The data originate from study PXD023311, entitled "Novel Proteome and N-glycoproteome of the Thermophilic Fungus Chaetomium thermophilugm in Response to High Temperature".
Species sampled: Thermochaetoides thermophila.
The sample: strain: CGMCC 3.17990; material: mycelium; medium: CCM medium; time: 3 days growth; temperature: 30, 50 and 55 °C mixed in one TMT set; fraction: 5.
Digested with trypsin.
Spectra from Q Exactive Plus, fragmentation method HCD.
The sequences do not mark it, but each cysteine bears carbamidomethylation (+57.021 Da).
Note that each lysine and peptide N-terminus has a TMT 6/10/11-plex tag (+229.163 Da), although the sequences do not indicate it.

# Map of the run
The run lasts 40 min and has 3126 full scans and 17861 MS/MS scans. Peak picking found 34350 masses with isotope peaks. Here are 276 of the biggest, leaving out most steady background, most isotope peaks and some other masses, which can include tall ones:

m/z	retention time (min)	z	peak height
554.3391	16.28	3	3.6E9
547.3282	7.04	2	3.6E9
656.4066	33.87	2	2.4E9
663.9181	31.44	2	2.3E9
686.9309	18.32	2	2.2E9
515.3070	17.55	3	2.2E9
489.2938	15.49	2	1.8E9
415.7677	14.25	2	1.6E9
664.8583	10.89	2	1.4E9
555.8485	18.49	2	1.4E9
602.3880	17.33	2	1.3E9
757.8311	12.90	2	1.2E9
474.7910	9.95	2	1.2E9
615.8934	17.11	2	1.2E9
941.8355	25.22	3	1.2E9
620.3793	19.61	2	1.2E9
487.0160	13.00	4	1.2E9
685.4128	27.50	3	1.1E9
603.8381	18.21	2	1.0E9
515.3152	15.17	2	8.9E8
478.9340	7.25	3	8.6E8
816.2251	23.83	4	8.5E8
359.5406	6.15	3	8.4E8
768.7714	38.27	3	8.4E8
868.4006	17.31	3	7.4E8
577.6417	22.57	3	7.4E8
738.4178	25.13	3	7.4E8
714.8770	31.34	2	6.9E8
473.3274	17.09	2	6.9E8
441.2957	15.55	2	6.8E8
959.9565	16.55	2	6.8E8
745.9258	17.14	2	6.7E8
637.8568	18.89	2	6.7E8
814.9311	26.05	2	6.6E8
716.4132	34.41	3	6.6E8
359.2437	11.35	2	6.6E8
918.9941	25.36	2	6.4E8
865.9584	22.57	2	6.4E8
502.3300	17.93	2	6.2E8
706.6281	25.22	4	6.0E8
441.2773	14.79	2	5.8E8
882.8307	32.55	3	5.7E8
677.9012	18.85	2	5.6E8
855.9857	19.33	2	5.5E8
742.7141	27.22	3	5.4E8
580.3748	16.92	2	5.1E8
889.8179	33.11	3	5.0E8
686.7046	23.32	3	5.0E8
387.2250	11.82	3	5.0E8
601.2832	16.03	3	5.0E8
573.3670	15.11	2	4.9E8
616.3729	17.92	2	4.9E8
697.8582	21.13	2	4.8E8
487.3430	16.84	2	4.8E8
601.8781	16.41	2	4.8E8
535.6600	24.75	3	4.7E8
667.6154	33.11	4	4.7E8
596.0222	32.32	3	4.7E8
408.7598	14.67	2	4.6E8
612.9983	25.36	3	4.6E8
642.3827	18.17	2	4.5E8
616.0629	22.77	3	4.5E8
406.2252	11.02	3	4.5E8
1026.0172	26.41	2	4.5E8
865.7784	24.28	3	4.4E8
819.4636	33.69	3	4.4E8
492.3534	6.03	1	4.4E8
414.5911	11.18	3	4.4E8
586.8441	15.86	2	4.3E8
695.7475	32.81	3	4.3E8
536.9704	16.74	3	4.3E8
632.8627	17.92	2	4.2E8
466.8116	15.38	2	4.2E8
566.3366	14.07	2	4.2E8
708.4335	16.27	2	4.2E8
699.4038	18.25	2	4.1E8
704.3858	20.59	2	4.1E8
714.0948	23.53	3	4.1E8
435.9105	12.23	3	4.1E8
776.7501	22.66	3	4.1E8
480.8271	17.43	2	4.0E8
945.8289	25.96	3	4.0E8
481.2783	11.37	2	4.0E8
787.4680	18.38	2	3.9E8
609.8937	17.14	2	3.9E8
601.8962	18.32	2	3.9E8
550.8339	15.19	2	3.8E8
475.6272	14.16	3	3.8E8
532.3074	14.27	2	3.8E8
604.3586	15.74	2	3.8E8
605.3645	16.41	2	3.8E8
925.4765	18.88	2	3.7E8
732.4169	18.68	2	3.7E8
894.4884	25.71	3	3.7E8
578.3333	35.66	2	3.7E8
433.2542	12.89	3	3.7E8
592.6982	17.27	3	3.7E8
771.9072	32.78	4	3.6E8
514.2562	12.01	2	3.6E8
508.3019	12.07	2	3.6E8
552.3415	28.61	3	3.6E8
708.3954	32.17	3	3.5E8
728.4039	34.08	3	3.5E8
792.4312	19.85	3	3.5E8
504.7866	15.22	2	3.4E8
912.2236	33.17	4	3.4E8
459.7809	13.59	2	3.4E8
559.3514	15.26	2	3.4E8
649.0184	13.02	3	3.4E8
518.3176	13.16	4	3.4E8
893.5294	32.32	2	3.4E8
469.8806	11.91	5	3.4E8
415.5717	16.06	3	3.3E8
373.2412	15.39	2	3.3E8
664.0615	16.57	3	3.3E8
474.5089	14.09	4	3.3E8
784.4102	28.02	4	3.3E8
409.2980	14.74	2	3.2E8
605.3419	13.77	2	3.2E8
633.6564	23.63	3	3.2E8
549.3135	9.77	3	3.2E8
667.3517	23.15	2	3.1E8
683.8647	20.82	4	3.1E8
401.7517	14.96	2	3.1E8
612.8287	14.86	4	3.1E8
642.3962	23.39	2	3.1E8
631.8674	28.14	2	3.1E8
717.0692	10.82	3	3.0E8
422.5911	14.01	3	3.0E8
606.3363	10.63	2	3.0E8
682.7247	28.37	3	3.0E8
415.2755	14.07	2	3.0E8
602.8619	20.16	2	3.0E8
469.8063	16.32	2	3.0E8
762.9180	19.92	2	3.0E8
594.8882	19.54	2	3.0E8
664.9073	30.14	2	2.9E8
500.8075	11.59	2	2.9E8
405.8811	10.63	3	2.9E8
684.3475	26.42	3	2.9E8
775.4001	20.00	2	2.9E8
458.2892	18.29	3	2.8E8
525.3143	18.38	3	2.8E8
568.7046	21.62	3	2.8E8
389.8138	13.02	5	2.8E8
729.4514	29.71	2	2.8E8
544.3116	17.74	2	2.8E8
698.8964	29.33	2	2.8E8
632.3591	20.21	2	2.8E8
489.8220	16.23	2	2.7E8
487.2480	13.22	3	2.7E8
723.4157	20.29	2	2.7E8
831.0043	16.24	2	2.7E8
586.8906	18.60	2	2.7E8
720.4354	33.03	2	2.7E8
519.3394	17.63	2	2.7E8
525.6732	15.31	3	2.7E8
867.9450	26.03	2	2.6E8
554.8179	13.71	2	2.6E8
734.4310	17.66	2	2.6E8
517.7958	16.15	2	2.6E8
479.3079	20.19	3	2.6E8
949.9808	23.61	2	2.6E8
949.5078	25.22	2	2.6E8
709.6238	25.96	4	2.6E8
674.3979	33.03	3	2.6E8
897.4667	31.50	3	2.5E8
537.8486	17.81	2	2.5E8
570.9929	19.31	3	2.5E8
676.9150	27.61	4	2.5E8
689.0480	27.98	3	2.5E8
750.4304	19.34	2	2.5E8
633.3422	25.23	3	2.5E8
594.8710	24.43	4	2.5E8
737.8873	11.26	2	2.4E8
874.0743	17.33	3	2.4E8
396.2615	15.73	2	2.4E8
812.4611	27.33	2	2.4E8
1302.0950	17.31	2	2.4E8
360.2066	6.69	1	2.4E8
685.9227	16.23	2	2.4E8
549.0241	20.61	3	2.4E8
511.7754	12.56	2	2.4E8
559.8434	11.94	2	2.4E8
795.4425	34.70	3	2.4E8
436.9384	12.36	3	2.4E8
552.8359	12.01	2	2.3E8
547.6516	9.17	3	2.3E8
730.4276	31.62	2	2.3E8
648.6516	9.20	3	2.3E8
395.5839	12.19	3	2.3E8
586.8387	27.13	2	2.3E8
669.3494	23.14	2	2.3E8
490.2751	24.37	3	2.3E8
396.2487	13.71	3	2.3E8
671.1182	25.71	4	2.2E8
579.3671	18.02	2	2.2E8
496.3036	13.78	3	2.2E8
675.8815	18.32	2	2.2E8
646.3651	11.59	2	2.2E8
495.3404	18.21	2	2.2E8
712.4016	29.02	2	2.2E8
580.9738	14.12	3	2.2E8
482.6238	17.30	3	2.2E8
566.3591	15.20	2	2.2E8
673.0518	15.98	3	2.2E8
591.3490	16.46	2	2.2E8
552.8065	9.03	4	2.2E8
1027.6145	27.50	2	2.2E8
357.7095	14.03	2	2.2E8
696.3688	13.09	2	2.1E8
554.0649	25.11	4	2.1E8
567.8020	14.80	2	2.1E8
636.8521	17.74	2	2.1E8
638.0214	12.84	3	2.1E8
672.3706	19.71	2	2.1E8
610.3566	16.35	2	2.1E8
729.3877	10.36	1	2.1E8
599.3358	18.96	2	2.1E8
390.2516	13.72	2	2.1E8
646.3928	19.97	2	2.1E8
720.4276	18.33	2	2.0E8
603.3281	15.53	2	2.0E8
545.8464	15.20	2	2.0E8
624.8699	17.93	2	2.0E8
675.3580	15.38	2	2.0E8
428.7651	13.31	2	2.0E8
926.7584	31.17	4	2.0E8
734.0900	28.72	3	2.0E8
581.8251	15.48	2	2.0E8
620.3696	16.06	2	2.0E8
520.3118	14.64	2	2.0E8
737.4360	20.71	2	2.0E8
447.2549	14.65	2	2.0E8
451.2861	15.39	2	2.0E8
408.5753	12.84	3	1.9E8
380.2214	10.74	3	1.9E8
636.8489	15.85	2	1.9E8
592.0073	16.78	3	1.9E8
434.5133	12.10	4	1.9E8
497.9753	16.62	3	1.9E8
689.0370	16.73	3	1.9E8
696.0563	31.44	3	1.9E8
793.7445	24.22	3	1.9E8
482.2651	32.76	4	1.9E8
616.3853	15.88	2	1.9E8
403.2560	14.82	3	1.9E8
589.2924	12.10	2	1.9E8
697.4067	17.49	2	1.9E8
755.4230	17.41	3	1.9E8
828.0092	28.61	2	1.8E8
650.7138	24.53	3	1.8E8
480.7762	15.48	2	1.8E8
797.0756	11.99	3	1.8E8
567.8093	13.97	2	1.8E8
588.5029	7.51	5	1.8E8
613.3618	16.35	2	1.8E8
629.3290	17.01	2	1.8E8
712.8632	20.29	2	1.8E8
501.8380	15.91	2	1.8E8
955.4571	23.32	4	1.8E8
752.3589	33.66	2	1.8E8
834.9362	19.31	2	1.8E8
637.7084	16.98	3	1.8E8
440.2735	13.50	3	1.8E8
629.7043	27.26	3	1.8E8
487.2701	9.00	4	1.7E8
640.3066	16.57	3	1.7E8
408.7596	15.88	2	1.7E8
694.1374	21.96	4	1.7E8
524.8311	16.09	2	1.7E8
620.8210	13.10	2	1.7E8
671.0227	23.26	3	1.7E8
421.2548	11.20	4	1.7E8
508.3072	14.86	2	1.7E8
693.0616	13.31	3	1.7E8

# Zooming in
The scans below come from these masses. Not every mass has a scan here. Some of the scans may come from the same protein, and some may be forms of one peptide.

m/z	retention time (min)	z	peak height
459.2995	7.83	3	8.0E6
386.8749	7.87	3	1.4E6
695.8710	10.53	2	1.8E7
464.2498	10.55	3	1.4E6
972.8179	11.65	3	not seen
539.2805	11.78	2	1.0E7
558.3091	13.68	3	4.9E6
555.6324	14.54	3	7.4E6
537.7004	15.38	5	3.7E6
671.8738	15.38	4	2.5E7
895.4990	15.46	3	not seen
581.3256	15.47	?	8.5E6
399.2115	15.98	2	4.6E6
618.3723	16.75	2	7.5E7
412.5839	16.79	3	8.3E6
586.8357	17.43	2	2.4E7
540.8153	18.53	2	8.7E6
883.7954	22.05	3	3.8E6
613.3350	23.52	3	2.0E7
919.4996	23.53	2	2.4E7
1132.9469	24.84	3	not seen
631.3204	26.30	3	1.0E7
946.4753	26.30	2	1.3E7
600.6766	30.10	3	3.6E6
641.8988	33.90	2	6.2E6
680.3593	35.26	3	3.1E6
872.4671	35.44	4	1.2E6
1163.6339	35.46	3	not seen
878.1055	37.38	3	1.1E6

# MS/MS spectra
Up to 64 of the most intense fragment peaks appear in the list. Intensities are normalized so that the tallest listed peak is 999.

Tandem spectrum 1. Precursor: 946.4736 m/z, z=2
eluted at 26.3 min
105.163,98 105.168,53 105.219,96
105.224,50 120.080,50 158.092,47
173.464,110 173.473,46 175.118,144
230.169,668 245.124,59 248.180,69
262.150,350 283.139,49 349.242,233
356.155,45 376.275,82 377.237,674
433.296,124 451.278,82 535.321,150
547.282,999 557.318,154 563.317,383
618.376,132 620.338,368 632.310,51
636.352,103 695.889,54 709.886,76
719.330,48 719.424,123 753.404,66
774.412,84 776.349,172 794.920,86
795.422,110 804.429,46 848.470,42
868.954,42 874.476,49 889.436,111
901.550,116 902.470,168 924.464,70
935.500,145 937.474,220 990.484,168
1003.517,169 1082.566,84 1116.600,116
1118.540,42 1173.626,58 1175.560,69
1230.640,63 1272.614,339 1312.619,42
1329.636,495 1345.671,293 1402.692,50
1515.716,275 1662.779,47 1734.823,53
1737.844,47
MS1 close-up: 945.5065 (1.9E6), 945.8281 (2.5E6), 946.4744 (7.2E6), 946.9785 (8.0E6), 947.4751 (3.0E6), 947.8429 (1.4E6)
Likeliest peptide: FWGPGQTLGGDGVESR, confident
Protein: UBX domain-containing protein (CTHT_0069140, G0SH90, Chaetomium thermophilum)
Peak annotations:
547.282 y5
377.237 b1
230.169 cleaved tag
1329.636 y14
563.317 b2
620.338 b3
262.150 y2
1272.614 y13
1345.671 b11
1515.716 y15
349.242 a1
937.474 parent-H2O^2+
776.349 y8
1003.517 b7
990.484 y10
902.470 b6
535.321 a2
175.118 y1
1116.600 b8
889.436 y9
774.412 b5
1175.560 y12
1230.640 b10
245.124 y2-NH3
1173.626 b9
1402.692 b12
120.080 imm(F)
283.139 internal PGQ
874.476 a6
719.330 y7
158.092 y1-NH3
1118.540 y11
1312.619 y14-NH3
Probably co-isolated: KNAEPDTGFSTFFSETGQGK (3+), giving y1 376.275, y2 433.296, y4 618.376, y5 719.424, y6 848.470, b4 901.550, y7 935.500, y8 1082.566

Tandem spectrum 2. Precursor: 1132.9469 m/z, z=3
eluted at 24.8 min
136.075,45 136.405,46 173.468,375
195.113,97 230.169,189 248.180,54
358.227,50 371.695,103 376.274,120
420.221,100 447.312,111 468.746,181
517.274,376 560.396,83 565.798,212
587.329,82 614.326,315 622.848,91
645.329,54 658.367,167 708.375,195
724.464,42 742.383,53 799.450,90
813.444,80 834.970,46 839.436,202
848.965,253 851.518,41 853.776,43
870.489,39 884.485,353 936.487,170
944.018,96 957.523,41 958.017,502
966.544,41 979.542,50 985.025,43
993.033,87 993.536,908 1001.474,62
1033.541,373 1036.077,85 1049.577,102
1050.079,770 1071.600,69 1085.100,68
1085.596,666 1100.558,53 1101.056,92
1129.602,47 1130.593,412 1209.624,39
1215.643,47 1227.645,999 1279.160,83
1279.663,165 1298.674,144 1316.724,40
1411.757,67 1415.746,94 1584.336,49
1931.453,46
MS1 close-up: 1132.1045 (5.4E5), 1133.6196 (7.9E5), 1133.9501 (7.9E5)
Likeliest peptide: QQQEEEGKPLAAFALAPPPPPPPGSSAAR, confident
Protein: NECAP PHear domain-containing protein (CTHT_0030630, G0S443, Chaetomium thermophilum)
Peak annotations:
1227.645 y13
993.536 b14^2+
1050.079 b15^2+
1085.596 b16^2+
958.017 b13^2+
1130.593 y12
517.274 y11^2+
1033.541 y11
884.485 b12^2+
614.326 y13^2+
848.965 b11^2+
565.798 y12^2+
839.436 y9
708.375 b8^2+
230.169 cleaved tag
468.746 y10^2+
936.487 y10
1298.674 y14
371.695 y8^2+
420.221 y9^2+
195.113 internal PP
1415.746 b8
813.444 b10^2+
1411.757 y15
1001.474 b6
645.329 y7
742.383 y8
358.227 b1
985.025 b14-NH3^2+
1209.624 y13-H2O

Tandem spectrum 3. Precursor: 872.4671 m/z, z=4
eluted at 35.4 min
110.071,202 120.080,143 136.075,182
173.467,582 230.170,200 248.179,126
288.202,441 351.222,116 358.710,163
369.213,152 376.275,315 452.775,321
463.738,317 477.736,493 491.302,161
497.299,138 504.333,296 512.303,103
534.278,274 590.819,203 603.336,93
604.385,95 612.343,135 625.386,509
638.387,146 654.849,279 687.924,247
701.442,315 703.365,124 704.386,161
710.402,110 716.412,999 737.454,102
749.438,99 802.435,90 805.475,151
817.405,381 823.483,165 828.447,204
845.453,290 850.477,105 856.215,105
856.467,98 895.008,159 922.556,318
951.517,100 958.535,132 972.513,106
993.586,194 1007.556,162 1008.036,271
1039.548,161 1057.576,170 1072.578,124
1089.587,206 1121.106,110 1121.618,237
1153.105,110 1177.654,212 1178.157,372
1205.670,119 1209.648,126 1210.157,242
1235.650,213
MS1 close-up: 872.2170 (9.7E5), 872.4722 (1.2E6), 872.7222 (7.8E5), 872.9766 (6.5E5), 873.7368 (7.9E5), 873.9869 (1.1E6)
Likeliest peptide: GPQLPTVAETLTLDAFPTAVYNLEPDQK, fairly confident
Protein: AB hydrolase-1 domain-containing protein (CTHT_0018080, G0S2Q4, Chaetomium thermophilum)
Peak annotations:
716.412 y4
625.386 b4
922.556 b7
376.275 y1
504.333 y2
845.453 y5
1235.650 y8
230.170 cleaved tag
993.586 b8
136.075 imm(Y)
823.483 b6
358.710 y4^2+
369.213 internal PTVA
805.475 b6-H2O
120.080 imm(F)
958.535 y6
1072.578 y7
1205.670 b10-H2O
512.303 b3
802.435 y12^2+

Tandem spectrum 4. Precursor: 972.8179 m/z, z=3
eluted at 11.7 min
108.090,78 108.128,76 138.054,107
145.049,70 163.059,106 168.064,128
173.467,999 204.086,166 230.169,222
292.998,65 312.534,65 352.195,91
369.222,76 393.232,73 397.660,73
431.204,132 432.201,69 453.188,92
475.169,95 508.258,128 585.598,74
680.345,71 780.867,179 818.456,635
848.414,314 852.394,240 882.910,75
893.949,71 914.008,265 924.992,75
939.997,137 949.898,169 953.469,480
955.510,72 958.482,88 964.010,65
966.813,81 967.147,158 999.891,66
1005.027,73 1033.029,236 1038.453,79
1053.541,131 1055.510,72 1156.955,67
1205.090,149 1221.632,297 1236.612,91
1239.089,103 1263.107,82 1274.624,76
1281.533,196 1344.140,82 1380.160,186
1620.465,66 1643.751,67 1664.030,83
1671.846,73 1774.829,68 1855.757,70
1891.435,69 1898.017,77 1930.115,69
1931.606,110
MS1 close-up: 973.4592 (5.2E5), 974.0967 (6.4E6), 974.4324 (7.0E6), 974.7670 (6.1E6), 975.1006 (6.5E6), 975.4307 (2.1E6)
Likeliest peptide: YDTAGDGEGADGKPASQAQAQAPPR, fairly confident
Protein: RRM domain-containing protein (CTHT_0057890, G0SCN8, Chaetomium thermophilum)
Peak annotations:
818.456 y14^2+
848.414 b13^2+
1221.632 y12
852.394 b6
1033.029 y19^2+
230.169 cleaved tag
1281.533 b11
967.147 parent-NH3^3+
1205.090 y23^2+
939.997 y17^2+
1053.541 y10
508.258 b2
1239.089 b21^2+
352.195 y3-NH3
966.813 parent-H2O^3+
1038.453 b8
1274.624 b22^2+
369.222 y3
393.232 b1
680.345 b4

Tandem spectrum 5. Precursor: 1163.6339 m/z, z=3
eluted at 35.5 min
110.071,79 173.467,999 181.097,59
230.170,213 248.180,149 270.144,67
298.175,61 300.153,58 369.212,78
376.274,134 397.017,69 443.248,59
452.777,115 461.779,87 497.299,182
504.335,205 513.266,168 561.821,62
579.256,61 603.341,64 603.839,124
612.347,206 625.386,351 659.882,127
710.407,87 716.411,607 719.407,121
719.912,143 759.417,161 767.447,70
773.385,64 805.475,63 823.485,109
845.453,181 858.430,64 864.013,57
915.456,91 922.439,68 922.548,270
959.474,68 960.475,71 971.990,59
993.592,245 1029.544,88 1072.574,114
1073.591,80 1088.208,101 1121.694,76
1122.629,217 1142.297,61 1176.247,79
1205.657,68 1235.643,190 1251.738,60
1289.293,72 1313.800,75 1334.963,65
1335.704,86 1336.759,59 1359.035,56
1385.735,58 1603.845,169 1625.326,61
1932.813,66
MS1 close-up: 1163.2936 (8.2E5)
Likeliest peptide: GPQLPTVAETLTLDAFPTAVYNLEPDQK picked at isotope +2, fairly confident
Protein: AB hydrolase-1 domain-containing protein (CTHT_0018080, G0S2Q4, Chaetomium thermophilum)
Peak annotations:
716.411 y4
625.386 b4
922.548 b7
993.592 b8
1122.629 b9
230.170 cleaved tag
504.335 y2
1235.643 y8
845.453 y5
1603.845 y12
376.274 y1
1072.574 y7
823.485 b6
369.212 internal PTVA
960.475 y15-NH3^2+
1205.657 b10-H2O
270.144 internal PTA
805.475 b6-H2O
298.175 internal PTV
443.248 internal LTLD
1336.759 b11
300.153 internal VAE

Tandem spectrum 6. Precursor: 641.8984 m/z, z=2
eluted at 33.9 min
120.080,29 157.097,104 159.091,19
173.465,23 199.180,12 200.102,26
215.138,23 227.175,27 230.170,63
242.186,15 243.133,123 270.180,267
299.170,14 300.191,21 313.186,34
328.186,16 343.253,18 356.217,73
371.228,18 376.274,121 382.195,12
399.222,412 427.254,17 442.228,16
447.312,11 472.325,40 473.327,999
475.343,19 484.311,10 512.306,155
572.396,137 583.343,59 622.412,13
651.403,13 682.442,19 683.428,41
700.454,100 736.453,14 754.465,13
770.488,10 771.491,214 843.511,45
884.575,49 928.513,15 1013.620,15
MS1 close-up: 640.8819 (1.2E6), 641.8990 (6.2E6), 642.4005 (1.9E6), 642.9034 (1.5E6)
Likeliest peptide: unidentified

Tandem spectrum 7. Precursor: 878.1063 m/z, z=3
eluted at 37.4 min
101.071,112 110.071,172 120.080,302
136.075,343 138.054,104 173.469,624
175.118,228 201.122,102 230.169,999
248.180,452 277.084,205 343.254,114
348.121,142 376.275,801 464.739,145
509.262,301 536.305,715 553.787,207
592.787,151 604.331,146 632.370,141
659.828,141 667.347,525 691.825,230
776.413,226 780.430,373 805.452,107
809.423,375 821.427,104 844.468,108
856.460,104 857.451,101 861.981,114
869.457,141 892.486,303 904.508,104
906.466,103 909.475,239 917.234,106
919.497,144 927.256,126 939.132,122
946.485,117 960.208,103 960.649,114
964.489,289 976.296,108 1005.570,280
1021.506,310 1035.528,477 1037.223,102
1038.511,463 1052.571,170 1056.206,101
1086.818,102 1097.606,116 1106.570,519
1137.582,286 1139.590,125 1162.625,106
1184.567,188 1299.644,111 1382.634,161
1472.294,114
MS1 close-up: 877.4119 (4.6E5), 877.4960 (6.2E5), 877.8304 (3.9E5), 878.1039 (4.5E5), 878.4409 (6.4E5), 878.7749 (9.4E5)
Likeliest peptide: GNLFDTSAAM(+15.99)ELVEELMCK, confident
Protein: RNB domain-containing protein (CTHT_0027950, G0S7F4, Chaetomium thermophilum)
Peak annotations:
230.169 cleaved tag
376.275 y1
536.305 y2
667.347 y3
1106.570 b9
1035.528 b8
1038.511 y6
780.430 y4
120.080 imm(F)
964.489 b7
1137.582 y7
909.475 y5
776.413 b5
1382.634 b11
348.121 internal AM(+15.99)E
946.485 b7-H2O

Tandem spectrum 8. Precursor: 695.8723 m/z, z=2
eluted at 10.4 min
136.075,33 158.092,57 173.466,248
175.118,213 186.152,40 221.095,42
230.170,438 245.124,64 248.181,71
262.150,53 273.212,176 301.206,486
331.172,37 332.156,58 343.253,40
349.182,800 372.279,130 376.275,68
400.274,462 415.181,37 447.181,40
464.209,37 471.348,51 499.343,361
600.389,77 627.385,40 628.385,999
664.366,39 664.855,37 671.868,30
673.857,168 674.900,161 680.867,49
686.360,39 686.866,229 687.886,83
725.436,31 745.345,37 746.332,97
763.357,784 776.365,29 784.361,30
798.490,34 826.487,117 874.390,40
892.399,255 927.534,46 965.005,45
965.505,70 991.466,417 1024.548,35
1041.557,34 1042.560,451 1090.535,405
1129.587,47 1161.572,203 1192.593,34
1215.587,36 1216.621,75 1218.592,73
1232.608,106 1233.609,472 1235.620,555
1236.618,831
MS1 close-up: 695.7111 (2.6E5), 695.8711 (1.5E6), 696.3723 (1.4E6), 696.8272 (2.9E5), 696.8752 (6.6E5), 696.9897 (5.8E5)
Likeliest peptide: AVVEPTTDSSR, confident
Protein: NECAP PHear domain-containing protein (CTHT_0030630, G0S443, Chaetomium thermophilum)
Peak annotations:
628.385 b4
349.182 y3
763.357 y7
301.206 b1
400.274 b2
1042.560 b8
230.170 cleaved tag
991.466 y9
1090.535 y10
499.343 b3
892.399 y8
686.866 parent-H2O^2+
175.118 y1
273.212 a1
372.279 a2
826.487 b6
746.332 y7-NH3
600.389 a4
1216.621 b10
245.124 y2-NH3
332.156 y3-NH3
158.092 y1-NH3
262.150 y2
471.348 a3
1129.587 b9
927.534 b7
447.181 y4-NH3
874.390 y8-H2O
464.209 y4
415.181 internal PTTD
331.172 y3-H2O
745.345 y7-H2O
1024.548 b8-H2O
798.490 a6
725.436 b5

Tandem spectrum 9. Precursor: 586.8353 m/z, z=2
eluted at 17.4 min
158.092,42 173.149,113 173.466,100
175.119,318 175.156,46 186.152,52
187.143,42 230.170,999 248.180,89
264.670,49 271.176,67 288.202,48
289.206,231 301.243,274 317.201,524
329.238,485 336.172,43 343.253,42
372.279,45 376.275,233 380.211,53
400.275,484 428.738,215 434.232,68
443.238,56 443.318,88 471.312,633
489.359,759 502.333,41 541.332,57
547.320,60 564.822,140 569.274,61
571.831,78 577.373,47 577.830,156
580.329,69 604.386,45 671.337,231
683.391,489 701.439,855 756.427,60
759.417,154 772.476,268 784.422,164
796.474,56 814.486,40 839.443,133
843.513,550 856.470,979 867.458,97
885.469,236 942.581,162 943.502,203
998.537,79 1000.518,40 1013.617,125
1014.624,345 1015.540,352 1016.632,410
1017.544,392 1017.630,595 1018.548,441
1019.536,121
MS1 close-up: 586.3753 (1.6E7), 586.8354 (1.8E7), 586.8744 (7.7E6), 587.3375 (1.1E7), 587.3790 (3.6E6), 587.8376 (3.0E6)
Likeliest peptide: SPPCLTIR, confident
Protein: RNB domain-containing protein (CTHT_0027950, G0S7F4, Chaetomium thermophilum)
Peak annotations:
230.170 cleaved tag
856.470 y7
317.201 b1
175.119 y1
885.469 b6
671.337 b4
289.206 a1
428.738 y7^2+
784.422 b5
577.830 parent-H2O^2+
759.417 y6
839.443 y7-NH3
867.458 b6-H2O
271.176 y2-NH3
569.274 internal PPCLT
756.427 a5
380.211 y6^2+
288.202 y2
158.092 y1-NH3
502.333 y4
Probably co-isolated: VAAPDLK (2+), giving y1 376.275, b2 400.275, b3 471.312, y2 489.359, y3 604.386, b5 683.391, y4 701.439, y5 772.476, b6 796.474, y6 843.513

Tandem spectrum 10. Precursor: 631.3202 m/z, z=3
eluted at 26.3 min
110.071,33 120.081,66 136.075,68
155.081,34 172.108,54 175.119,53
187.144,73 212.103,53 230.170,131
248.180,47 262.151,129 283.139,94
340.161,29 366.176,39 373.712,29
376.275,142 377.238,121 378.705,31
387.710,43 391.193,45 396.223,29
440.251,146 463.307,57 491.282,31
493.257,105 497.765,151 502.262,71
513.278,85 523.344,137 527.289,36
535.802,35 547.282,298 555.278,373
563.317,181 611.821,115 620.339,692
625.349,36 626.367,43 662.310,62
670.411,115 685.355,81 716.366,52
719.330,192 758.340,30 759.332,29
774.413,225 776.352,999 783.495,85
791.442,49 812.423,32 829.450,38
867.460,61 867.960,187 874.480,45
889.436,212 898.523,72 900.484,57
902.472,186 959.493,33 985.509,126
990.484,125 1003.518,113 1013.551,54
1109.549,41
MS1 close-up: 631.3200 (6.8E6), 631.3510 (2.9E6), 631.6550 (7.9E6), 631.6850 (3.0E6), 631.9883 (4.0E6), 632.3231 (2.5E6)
The same neutral mass as scan 1, at another charge and at about the same time. The peaks in common include that scan's b7, y1, y2, y5, y7, y8, y9 and y10.
Likeliest peptide: FWGPGQTLGGDGVESR, confident
Protein: UBX domain-containing protein (CTHT_0069140, G0SH90, Chaetomium thermophilum)
Peak annotations:
776.352 y8
620.339 b3
547.282 y5
774.413 b5
889.436 y9
719.330 y7
902.472 b6
563.317 b2
230.170 cleaved tag
262.151 y2
985.509 b7-H2O
990.484 y10
377.238 b1
1003.518 b7
283.139 internal PGQ
120.081 imm(F)
662.310 y6
175.119 y1
212.103 internal GPG
874.480 a6
391.193 y3
155.081 internal GP
758.340 y8-H2O
340.161 internal GPGQ
759.332 y8-NH3

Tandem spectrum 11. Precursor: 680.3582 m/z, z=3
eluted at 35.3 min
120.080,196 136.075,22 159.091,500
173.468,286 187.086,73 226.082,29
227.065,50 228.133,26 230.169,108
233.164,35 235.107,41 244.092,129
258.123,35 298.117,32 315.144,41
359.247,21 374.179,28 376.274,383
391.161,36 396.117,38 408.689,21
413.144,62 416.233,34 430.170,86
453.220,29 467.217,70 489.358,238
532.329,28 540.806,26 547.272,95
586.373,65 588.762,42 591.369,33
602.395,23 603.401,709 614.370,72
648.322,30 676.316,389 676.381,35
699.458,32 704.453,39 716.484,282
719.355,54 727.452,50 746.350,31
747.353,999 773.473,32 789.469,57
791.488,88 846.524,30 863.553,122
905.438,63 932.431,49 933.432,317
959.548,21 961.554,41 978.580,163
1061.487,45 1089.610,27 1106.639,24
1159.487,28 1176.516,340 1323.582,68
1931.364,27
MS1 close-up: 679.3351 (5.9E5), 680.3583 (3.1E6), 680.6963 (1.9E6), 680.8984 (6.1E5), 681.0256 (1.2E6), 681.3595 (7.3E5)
Likeliest peptide: DAMEAWQDFINLK, confident
Protein: UDENN domain-containing protein (CTHT_0004700, G0RXY2, Chaetomium thermophilum)
Peak annotations:
747.353 b5
603.401 y3
159.091 imm(W)
676.316 b4
376.274 y1
1176.516 b8
933.432 b6
716.484 y4
489.358 y2
120.080 imm(F)
978.580 y6
244.092 internal QD
863.553 y5
230.169 cleaved tag
547.272 b3
430.170 internal WQD
1323.582 b9
586.373 y3-NH3
905.438 a6
719.355 a5
1061.487 b7
961.554 y6-NH3
315.144 internal WQ
391.161 internal QDF
258.123 internal AW
416.233 b2
699.458 y4-NH3
648.322 a4
846.524 y5-NH3
1159.487 b8-NH3
1089.610 y7-NH3
228.133 internal IN
1106.639 y7
359.247 y1-NH3

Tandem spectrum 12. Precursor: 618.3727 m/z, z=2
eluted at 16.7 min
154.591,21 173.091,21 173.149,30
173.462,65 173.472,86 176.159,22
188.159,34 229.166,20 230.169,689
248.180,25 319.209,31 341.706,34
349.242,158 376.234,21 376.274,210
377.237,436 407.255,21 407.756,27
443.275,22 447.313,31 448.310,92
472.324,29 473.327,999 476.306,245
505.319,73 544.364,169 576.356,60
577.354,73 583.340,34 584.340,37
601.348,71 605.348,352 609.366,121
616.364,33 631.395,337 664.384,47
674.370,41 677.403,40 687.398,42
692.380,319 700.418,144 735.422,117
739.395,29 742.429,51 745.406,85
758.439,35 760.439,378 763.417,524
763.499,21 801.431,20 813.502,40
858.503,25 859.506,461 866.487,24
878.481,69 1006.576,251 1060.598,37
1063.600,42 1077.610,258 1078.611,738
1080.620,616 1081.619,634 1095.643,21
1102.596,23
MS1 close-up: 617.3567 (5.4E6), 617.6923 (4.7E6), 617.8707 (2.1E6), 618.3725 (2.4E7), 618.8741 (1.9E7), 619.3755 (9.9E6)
Likeliest peptide: FVESAPK, confident
Protein: Uncharacterized protein (CTHT_0069760, G0SHE7, Chaetomium thermophilum)
Peak annotations:
473.327 y2
230.169 cleaved tag
763.417 b5
859.506 y6
377.237 b1
760.439 y5
605.348 b3
631.395 y4
692.380 b4
476.306 b2
376.274 y1
544.364 y3
349.242 a1
609.366 parent-H2O^2+
735.422 a5
448.310 a2
745.406 b5-H2O
577.354 a3
742.429 y5-H2O
664.384 a4
674.370 b4-H2O
Probably co-isolated: AAGATVIATTSTAEK (3+), giving y2 505.319, y3 576.356, b5 601.348, y4 677.403, b6 700.418, b7 813.502

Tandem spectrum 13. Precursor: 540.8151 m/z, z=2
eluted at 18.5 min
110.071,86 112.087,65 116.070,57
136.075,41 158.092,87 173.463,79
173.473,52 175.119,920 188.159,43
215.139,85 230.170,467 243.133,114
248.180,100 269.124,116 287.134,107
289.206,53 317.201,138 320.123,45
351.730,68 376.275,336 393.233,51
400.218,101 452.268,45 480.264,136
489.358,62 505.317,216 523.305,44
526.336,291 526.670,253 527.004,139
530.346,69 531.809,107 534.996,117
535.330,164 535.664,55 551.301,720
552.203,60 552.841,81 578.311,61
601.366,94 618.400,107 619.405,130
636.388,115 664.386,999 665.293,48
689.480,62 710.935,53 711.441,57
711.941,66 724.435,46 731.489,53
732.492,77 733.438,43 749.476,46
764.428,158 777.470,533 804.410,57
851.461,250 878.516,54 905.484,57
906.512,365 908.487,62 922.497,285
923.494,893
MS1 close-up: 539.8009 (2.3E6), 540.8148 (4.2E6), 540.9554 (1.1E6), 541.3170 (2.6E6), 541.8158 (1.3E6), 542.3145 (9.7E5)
Likeliest peptide: SYAILER, leaning
Protein: Monooxygenase-like protein (CTHT_0073970, G0SHZ9, Chaetomium thermophilum), if the peptide is right
Peak annotations:
664.386 b4
175.119 y1
551.301 b3
777.470 b5
230.170 cleaved tag
906.512 b6
764.428 y6
317.201 b1
480.264 b2
636.388 a4
243.133 internal LE
287.134 y2-NH3
531.809 parent-H2O^2+
400.218 y3-NH3
601.366 y5
158.092 y1-NH3
215.139 internal LE-CO
112.087 imm(R-NH3)
878.516 a6
289.206 a1
749.476 a5
452.268 a2
523.305 a3
136.075 imm(Y)

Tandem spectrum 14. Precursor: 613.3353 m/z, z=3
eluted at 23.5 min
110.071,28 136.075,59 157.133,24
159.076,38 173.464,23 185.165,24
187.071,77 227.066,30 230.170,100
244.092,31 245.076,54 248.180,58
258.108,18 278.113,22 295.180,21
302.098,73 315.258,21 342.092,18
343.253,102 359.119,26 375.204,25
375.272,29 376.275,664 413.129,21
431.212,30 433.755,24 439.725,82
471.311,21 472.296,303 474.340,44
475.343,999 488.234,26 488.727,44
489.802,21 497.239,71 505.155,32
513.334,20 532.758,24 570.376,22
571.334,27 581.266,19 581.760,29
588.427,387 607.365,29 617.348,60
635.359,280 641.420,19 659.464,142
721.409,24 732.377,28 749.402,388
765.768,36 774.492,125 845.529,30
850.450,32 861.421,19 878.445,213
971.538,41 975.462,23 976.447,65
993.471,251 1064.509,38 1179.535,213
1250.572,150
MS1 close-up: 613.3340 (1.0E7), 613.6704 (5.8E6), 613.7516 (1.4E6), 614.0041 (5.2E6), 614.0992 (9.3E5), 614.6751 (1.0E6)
Likeliest peptide: IEYNEDADALVK, confident
Protein: RNB domain-containing protein (CTHT_0027950, G0S7F4, Chaetomium thermophilum)
Peak annotations:
475.343 y2
376.275 y1
749.402 b4
588.427 y3
472.296 b2
635.359 b3
993.471 b6
878.445 b5
1179.535 b8
1250.572 b9
659.464 y4
774.492 y5
343.253 b1
230.170 cleaved tag
187.071 internal DA
302.098 internal DAD
976.447 b6-NH3
617.348 b3-H2O
136.075 imm(Y)
245.076 internal ED
1064.509 b7
159.076 internal DA-CO
850.450 a5
244.092 internal NE
227.066 internal ED-H2O
845.529 y6
607.365 a3
732.377 b4-NH3
359.119 internal NED
721.409 a4
975.462 b6-H2O
278.113 internal YN
315.258 a1
861.421 b5-NH3
258.108 internal ADA

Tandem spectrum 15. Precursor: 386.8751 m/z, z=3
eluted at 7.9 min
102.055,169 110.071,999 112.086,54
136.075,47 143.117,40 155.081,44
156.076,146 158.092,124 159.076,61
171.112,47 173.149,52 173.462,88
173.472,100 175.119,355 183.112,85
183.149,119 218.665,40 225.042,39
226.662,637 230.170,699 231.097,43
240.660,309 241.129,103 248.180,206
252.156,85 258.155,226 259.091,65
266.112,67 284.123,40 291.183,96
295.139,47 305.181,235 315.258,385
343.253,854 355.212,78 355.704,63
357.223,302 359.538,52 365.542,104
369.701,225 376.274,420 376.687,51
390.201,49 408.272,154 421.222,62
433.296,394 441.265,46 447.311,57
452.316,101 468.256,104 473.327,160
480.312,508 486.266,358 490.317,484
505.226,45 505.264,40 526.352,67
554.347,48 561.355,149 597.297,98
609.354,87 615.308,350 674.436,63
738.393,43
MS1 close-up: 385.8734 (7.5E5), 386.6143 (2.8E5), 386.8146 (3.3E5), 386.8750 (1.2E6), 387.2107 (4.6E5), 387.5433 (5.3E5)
Likeliest peptide: IHEEVM(+15.99)R, fairly confident
Protein: Mediator complex subunit 15 KIX domain-containing protein (CTHT_0070460, G0SHL5, Chaetomium thermophilum)
Peak annotations:
110.071 imm(H)
343.253 b1
230.170 cleaved tag
480.312 b2
315.258 a1
486.266 y4-CH4SO
175.119 y1
615.308 y5-CH4SO
240.660 b2^2+
357.223 y3-CH4SO
305.181 b3^2+
258.155 y2-CH4SO
369.701 b4^2+
102.055 imm(E)
158.092 y1-NH3
365.542 parent-CH4SO^3+
452.316 a2
609.354 b3
421.222 y3
112.086 imm(R-NH3)
738.393 b4

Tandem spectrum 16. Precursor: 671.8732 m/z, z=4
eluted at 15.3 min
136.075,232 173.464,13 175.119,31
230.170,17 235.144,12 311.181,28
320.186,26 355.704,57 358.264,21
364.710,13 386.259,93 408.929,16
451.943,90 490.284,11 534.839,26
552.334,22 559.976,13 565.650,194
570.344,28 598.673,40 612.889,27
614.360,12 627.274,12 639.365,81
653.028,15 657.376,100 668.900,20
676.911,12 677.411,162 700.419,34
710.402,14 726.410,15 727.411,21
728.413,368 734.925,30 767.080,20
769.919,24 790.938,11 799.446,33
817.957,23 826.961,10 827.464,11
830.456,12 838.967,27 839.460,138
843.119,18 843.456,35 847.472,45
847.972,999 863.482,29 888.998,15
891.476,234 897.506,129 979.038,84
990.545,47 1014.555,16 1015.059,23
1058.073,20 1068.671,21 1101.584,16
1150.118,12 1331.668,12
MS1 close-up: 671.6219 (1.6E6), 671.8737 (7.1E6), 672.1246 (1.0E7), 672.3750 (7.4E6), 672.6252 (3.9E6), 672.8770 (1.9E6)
Likeliest peptide: GVPSSAYVPEDERPKPALSAR, confident
Protein: RNB domain-containing protein (CTHT_0027950, G0S7F4, Chaetomium thermophilum)
Peak annotations:
847.972 y13^2+
728.413 b6
891.476 b7
136.075 imm(Y)
565.650 y13^3+
677.411 y10^2+
839.460 y13-NH3^2+
897.506 y14^2+
657.376 b5
386.259 b2
451.943 y10^3+
979.038 y15^2+
639.365 b5-H2O
990.545 b8
598.673 y14^3+
700.419 a6
799.446 y12^2+
175.119 y1
734.925 y11^2+
863.482 a7
570.344 b4
612.889 y9^2+
838.967 y13-H2O^2+
534.839 y8^2+
1015.059 y16^2+ M+1
552.334 b4-H2O
1068.671 y8
358.264 a2
1058.073 y17^2+
668.900 y10-NH3^2+
767.080 y19^3+
230.170 cleaved tag
408.929 y9^3+
1014.555 y16^2+
1101.584 y18^2+
888.998 y14-NH3^2+
726.410 y11-NH3^2+
653.028 y15^3+
710.402 b6-H2O
614.360 y6
1331.668 b11
1150.118 y19^2+
627.274 internal PEDER
490.284 y11^3+
790.938 y12-NH3^2+

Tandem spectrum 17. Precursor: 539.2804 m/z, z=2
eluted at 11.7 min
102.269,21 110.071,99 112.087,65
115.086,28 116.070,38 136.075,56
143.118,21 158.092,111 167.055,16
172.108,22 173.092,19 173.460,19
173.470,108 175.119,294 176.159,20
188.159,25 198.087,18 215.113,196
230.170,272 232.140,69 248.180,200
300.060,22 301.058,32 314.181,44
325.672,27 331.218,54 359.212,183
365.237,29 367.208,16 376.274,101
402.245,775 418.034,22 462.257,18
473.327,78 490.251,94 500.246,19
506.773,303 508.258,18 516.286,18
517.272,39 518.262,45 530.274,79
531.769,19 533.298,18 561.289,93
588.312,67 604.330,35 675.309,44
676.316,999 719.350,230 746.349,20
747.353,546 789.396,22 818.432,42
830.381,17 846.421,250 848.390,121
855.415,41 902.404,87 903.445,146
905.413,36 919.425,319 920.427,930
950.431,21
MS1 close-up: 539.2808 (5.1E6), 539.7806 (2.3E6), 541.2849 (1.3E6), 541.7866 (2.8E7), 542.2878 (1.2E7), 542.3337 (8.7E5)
Likeliest peptide: EMADAVGR, confident
Protein: AB hydrolase-1 domain-containing protein (CTHT_0018080, G0S2Q4, Chaetomium thermophilum)
Peak annotations:
676.316 b4
402.245 y4
747.353 b5
175.119 y1
230.170 cleaved tag
846.421 b6
719.350 y7
215.113 y2-NH3
359.212 b1
903.445 b7
158.092 y1-NH3
490.251 b2
561.289 b3
530.274 parent-H2O^2+
232.140 y2
588.312 y6
112.087 imm(R-NH3)
331.218 a1
314.181 y3-NH3
818.432 a6
517.272 y5
500.246 y5-NH3
533.298 a3
462.257 a2

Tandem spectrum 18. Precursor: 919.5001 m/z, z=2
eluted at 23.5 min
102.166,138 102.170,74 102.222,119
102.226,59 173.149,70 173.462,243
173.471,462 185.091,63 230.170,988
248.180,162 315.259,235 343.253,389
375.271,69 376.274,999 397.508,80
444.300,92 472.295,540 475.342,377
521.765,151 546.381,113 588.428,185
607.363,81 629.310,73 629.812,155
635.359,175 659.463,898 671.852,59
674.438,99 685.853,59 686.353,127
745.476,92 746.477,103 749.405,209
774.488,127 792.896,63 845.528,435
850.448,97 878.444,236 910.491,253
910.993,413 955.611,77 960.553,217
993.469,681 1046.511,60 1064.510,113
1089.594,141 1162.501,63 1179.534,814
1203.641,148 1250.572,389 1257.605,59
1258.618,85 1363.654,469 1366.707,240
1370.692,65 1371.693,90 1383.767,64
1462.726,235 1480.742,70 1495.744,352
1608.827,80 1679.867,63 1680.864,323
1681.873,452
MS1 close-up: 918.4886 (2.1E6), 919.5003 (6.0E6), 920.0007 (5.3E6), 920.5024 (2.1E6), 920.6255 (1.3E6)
The same neutral mass as scan 14, in a different charge state and at about the same time. Shared peaks include scan 14's b8, b9, y1, y2, y3, y4, y5 and y6.
Likeliest peptide: IEYNEDADALVK, confident
Protein: RNB domain-containing protein (CTHT_0027950, G0S7F4, Chaetomium thermophilum)
Peak annotations:
376.274 y1
230.170 cleaved tag
659.463 y4
1179.534 b8
993.469 b6
472.295 b2
1363.654 b10
845.528 y6
910.993 parent-NH3^2+
343.253 b1
1250.572 b9
475.342 y2
1495.744 y11
910.491 parent-H2O^2+
1366.707 y10
878.444 b5
1462.726 b11
315.259 a1
960.553 y7
749.405 b4
588.428 y3
635.359 b3
1203.641 y9
1089.594 y8
774.488 y5
1064.510 b7
850.448 a5
444.300 a2
607.363 a3
1162.501 b8-NH3

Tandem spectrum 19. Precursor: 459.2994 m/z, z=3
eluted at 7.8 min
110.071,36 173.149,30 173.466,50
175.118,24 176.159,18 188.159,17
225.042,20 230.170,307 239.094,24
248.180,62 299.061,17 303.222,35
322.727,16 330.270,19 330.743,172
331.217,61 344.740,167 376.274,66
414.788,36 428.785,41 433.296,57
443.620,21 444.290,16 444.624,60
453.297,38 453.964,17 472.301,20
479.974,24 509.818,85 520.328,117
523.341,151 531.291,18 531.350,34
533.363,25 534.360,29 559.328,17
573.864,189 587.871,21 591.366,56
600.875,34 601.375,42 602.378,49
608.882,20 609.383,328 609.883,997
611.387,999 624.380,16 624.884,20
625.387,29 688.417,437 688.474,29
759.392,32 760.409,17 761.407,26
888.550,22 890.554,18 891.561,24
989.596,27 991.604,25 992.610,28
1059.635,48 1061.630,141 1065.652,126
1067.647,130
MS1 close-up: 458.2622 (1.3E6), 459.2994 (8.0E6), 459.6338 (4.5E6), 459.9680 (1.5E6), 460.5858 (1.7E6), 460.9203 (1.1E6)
Likeliest peptide: TKPASGK, confident
Protein: Eukaryotic translation initiation factor 4E-like protein (CTHT_0058450, G0SCU4, Chaetomium thermophilum)
Peak annotations:
688.417 y5
230.170 cleaved tag
344.740 b2^2+
523.341 y6^2+
520.328 y3
376.274 y1
331.217 b1
433.296 y2
591.366 y4
428.785 b4^2+
453.297 parent-H2O^3+
303.222 a1
688.474 b2
472.301 b5^2+

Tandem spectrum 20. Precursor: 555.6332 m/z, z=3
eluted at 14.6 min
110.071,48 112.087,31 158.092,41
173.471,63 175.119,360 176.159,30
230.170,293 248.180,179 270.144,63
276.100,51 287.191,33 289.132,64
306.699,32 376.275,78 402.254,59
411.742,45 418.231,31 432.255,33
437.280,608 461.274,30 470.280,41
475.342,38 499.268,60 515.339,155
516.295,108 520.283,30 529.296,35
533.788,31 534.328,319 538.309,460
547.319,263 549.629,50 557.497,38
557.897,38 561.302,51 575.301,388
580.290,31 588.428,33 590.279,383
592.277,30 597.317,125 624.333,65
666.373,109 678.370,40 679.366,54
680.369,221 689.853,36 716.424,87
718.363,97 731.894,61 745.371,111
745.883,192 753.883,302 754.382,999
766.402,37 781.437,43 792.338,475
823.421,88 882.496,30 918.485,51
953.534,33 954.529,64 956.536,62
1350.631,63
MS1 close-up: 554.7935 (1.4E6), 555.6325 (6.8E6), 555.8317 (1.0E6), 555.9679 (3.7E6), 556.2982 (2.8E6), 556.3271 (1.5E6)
Likeliest peptide: GMGDSDKPLMR, confident
Protein: AB hydrolase-1 domain-containing protein (CTHT_0018080, G0S2Q4, Chaetomium thermophilum)
Peak annotations:
437.280 y5^2+
792.338 b6
538.309 y7^2+
575.301 b7^2+
590.279 b4
175.119 y1
230.170 cleaved tag
680.369 b9^2+
745.883 b10^2+
516.295 y4
624.333 y9^2+
289.132 y2-NH3
499.268 y4-NH3
549.629 parent-H2O^3+
158.092 y1-NH3
689.853 y10^2+
287.191 b1
112.087 imm(R-NH3)
418.231 b2

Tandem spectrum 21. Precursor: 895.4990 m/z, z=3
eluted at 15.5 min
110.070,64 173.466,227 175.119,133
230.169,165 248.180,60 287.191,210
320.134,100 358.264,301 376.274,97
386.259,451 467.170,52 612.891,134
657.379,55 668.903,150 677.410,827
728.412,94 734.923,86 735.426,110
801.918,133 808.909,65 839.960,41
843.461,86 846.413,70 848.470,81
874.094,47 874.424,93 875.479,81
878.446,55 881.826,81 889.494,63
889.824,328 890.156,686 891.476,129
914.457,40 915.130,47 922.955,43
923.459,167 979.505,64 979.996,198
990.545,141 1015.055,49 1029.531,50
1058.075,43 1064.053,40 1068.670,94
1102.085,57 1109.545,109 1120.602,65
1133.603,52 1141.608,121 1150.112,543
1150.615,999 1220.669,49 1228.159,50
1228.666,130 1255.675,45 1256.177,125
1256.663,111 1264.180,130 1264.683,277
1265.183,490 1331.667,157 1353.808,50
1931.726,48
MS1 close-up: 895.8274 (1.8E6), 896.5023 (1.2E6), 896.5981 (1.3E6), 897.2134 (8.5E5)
Same neutral mass as scan 16, in a different charge state and at about the same time. The peaks in common include that scan's b11, y1, y8, y9^2+, y10^2+, y11^2+, y17^2+ and y19^2+.
Likeliest peptide: GVPSSAYVPEDERPKPALSAR, confident
Protein: RNB domain-containing protein (CTHT_0027950, G0S7F4, Chaetomium thermophilum)
Peak annotations:
1150.615 y19^2+ M+1
677.410 y10^2+
890.156 parent-NH3^3+ M+1
1150.112 y19^2+
386.259 b2
889.824 parent-NH3^3+
358.264 a2
287.191 b1
230.169 cleaved tag
1331.667 b11
668.903 y10-NH3^2+
990.545 b8
612.891 y9^2+
175.119 y1
891.476 b7
1256.177 b20^2+ M+1
1141.608 y19-NH3^2+
735.426 y11^2+ M+1
728.412 b6
1068.670 y8
734.923 y11^2+
808.909 b13^2+
889.494 parent-H2O^3+
657.379 b5
1353.808 y10
1255.675 b20^2+
1058.075 y17^2+

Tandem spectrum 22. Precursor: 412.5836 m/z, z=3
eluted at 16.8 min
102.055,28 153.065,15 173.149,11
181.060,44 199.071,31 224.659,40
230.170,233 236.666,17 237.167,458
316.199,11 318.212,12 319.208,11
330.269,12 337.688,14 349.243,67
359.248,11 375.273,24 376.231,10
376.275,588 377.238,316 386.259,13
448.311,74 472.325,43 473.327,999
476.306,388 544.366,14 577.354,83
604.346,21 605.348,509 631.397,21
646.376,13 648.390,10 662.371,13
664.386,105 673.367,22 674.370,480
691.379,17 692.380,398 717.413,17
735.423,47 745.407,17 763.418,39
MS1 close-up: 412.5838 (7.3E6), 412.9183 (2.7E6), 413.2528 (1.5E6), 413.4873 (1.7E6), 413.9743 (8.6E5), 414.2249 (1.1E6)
The same neutral mass as scan 12, at another charge and at about the same time. Recurring here: scan 12's b2, b3, b4, b5, y1, y2, y3 and y4.
Likeliest peptide: FVESAPK, confident
Protein: Uncharacterized protein (CTHT_0069760, G0SHE7, Chaetomium thermophilum)
Peak annotations:
473.327 y2
376.275 y1
605.348 b3
674.370 b4-H2O
237.167 y2^2+
692.380 b4
476.306 b2
377.238 b1
230.170 cleaved tag
664.386 a4
577.354 a3
448.311 a2
349.243 a1
735.423 a5
763.418 b5
102.055 imm(E)
631.397 y4
745.407 b5-H2O
544.366 y3
359.248 y1-NH3
316.199 y4^2+

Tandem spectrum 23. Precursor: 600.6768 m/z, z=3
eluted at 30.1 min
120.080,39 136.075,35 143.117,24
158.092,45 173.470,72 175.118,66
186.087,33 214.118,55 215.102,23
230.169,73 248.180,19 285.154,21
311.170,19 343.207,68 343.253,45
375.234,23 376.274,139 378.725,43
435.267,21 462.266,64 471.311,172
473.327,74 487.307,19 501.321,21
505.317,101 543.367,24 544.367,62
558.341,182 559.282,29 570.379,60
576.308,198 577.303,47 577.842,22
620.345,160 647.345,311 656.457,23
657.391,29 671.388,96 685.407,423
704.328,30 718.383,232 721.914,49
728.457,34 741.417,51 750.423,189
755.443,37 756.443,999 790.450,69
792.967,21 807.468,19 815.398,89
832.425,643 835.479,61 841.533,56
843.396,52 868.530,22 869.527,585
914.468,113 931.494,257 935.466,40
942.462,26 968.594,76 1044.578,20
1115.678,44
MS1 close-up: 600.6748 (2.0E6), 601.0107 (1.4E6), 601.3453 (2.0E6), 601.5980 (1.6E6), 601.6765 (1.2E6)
Likeliest peptide: IQVDAIVNAANSSLR, confident
Protein: Macro domain-containing protein (CTHT_0030920, G0S469, Chaetomium thermophilum)
Peak annotations:
756.443 b5
832.425 y8
869.527 b6
685.407 b4
647.345 y6
931.494 y9
718.383 y7
576.308 y5
471.311 b2
914.468 y9-NH3
815.398 y8-NH3
968.594 b7
230.169 cleaved tag
175.118 y1
462.266 y4
570.379 b3
841.533 a6
214.118 internal VN
158.092 y1-NH3
343.253 b1
186.087 internal NA
559.282 y5-NH3
215.102 internal VD
375.234 y3
285.154 internal VNA
1044.578 y10

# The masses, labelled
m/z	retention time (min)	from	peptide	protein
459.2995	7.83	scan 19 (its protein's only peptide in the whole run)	TKPASGK	Eukaryotic translation initiation factor 4E-like protein (G0SCU4) (rests on one peptide)
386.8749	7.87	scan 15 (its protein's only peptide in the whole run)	IHEEVM(+15.99)R	Mediator complex subunit 15 KIX domain-containing protein (G0SHL5) (rests on one peptide)
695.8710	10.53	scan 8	AVVEPTTDSSR	NECAP PHear domain-containing protein (G0S443)
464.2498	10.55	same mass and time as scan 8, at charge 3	AVVEPTTDSSR	NECAP PHear domain-containing protein (G0S443)
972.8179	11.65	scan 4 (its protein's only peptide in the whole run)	YDTAGDGEGADGKPASQAQAQAPPR	RRM domain-containing protein (G0SCN8) (rests on one peptide)
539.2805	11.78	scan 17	EMADAVGR	AB hydrolase-1 domain-containing protein (G0S2Q4)
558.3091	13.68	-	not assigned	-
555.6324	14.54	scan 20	GMGDSDKPLMR	AB hydrolase-1 domain-containing protein (G0S2Q4)
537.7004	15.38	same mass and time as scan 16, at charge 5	GVPSSAYVPEDERPKPALSAR	RNB domain-containing protein (G0S7F4)
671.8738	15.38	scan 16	GVPSSAYVPEDERPKPALSAR	RNB domain-containing protein (G0S7F4)
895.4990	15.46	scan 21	GVPSSAYVPEDERPKPALSAR	RNB domain-containing protein (G0S7F4)
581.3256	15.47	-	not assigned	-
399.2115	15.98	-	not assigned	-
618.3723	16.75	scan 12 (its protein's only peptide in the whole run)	FVESAPK	Uncharacterized protein (G0SHE7) (rests on one peptide)
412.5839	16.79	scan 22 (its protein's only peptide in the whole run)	FVESAPK	Uncharacterized protein (G0SHE7) (rests on one peptide)
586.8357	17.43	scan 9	SPPCLTIR	RNB domain-containing protein (G0S7F4)
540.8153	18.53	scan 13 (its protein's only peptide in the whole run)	SYAILER (uncertain)	Monooxygenase-like protein (G0SHZ9), if the peptide is right (rests on one peptide)
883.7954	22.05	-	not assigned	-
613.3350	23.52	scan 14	IEYNEDADALVK	RNB domain-containing protein (G0S7F4)
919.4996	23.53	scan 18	IEYNEDADALVK	RNB domain-containing protein (G0S7F4)
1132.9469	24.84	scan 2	QQQEEEGKPLAAFALAPPPPPPPGSSAAR	NECAP PHear domain-containing protein (G0S443)
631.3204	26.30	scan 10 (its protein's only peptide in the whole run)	FWGPGQTLGGDGVESR	UBX domain-containing protein (G0SH90) (rests on one peptide)
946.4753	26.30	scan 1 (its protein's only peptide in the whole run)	FWGPGQTLGGDGVESR	UBX domain-containing protein (G0SH90) (rests on one peptide)
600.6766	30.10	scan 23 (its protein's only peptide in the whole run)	IQVDAIVNAANSSLR	Macro domain-containing protein (G0S469) (rests on one peptide)
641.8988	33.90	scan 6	not assigned	-
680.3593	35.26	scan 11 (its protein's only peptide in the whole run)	DAMEAWQDFINLK	UDENN domain-containing protein (G0RXY2) (rests on one peptide)
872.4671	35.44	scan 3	GPQLPTVAETLTLDAFPTAVYNLEPDQK	AB hydrolase-1 domain-containing protein (G0S2Q4)
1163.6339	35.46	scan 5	GPQLPTVAETLTLDAFPTAVYNLEPDQK picked at isotope +2	AB hydrolase-1 domain-containing protein (G0S2Q4)
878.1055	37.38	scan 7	GNLFDTSAAM(+15.99)ELVEELMCK	RNB domain-containing protein (G0S7F4)

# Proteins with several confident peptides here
- Scans 2 and 8: 2 peptides of NECAP PHear domain-containing protein (CTHT_0030630, G0S443, Chaetomium thermophilum). These scans cover residues 116-126 and 229-257 of its 280 residues.
- Scans 3, 5, 17 and 20: 3 peptides of AB hydrolase-1 domain-containing protein (CTHT_0018080, G0S2Q4, Chaetomium thermophilum). These scans cover residues 8-35, 99-109 and 317-324 of its 391 residues.
- Scans 7, 9, 14, 16, 18 and 21: 4 peptides of RNB domain-containing protein (CTHT_0027950, G0S7F4, Chaetomium thermophilum). These scans cover residues 918-936, 1066-1077, 1169-1189 and 1334-1341 of its 1348 residues.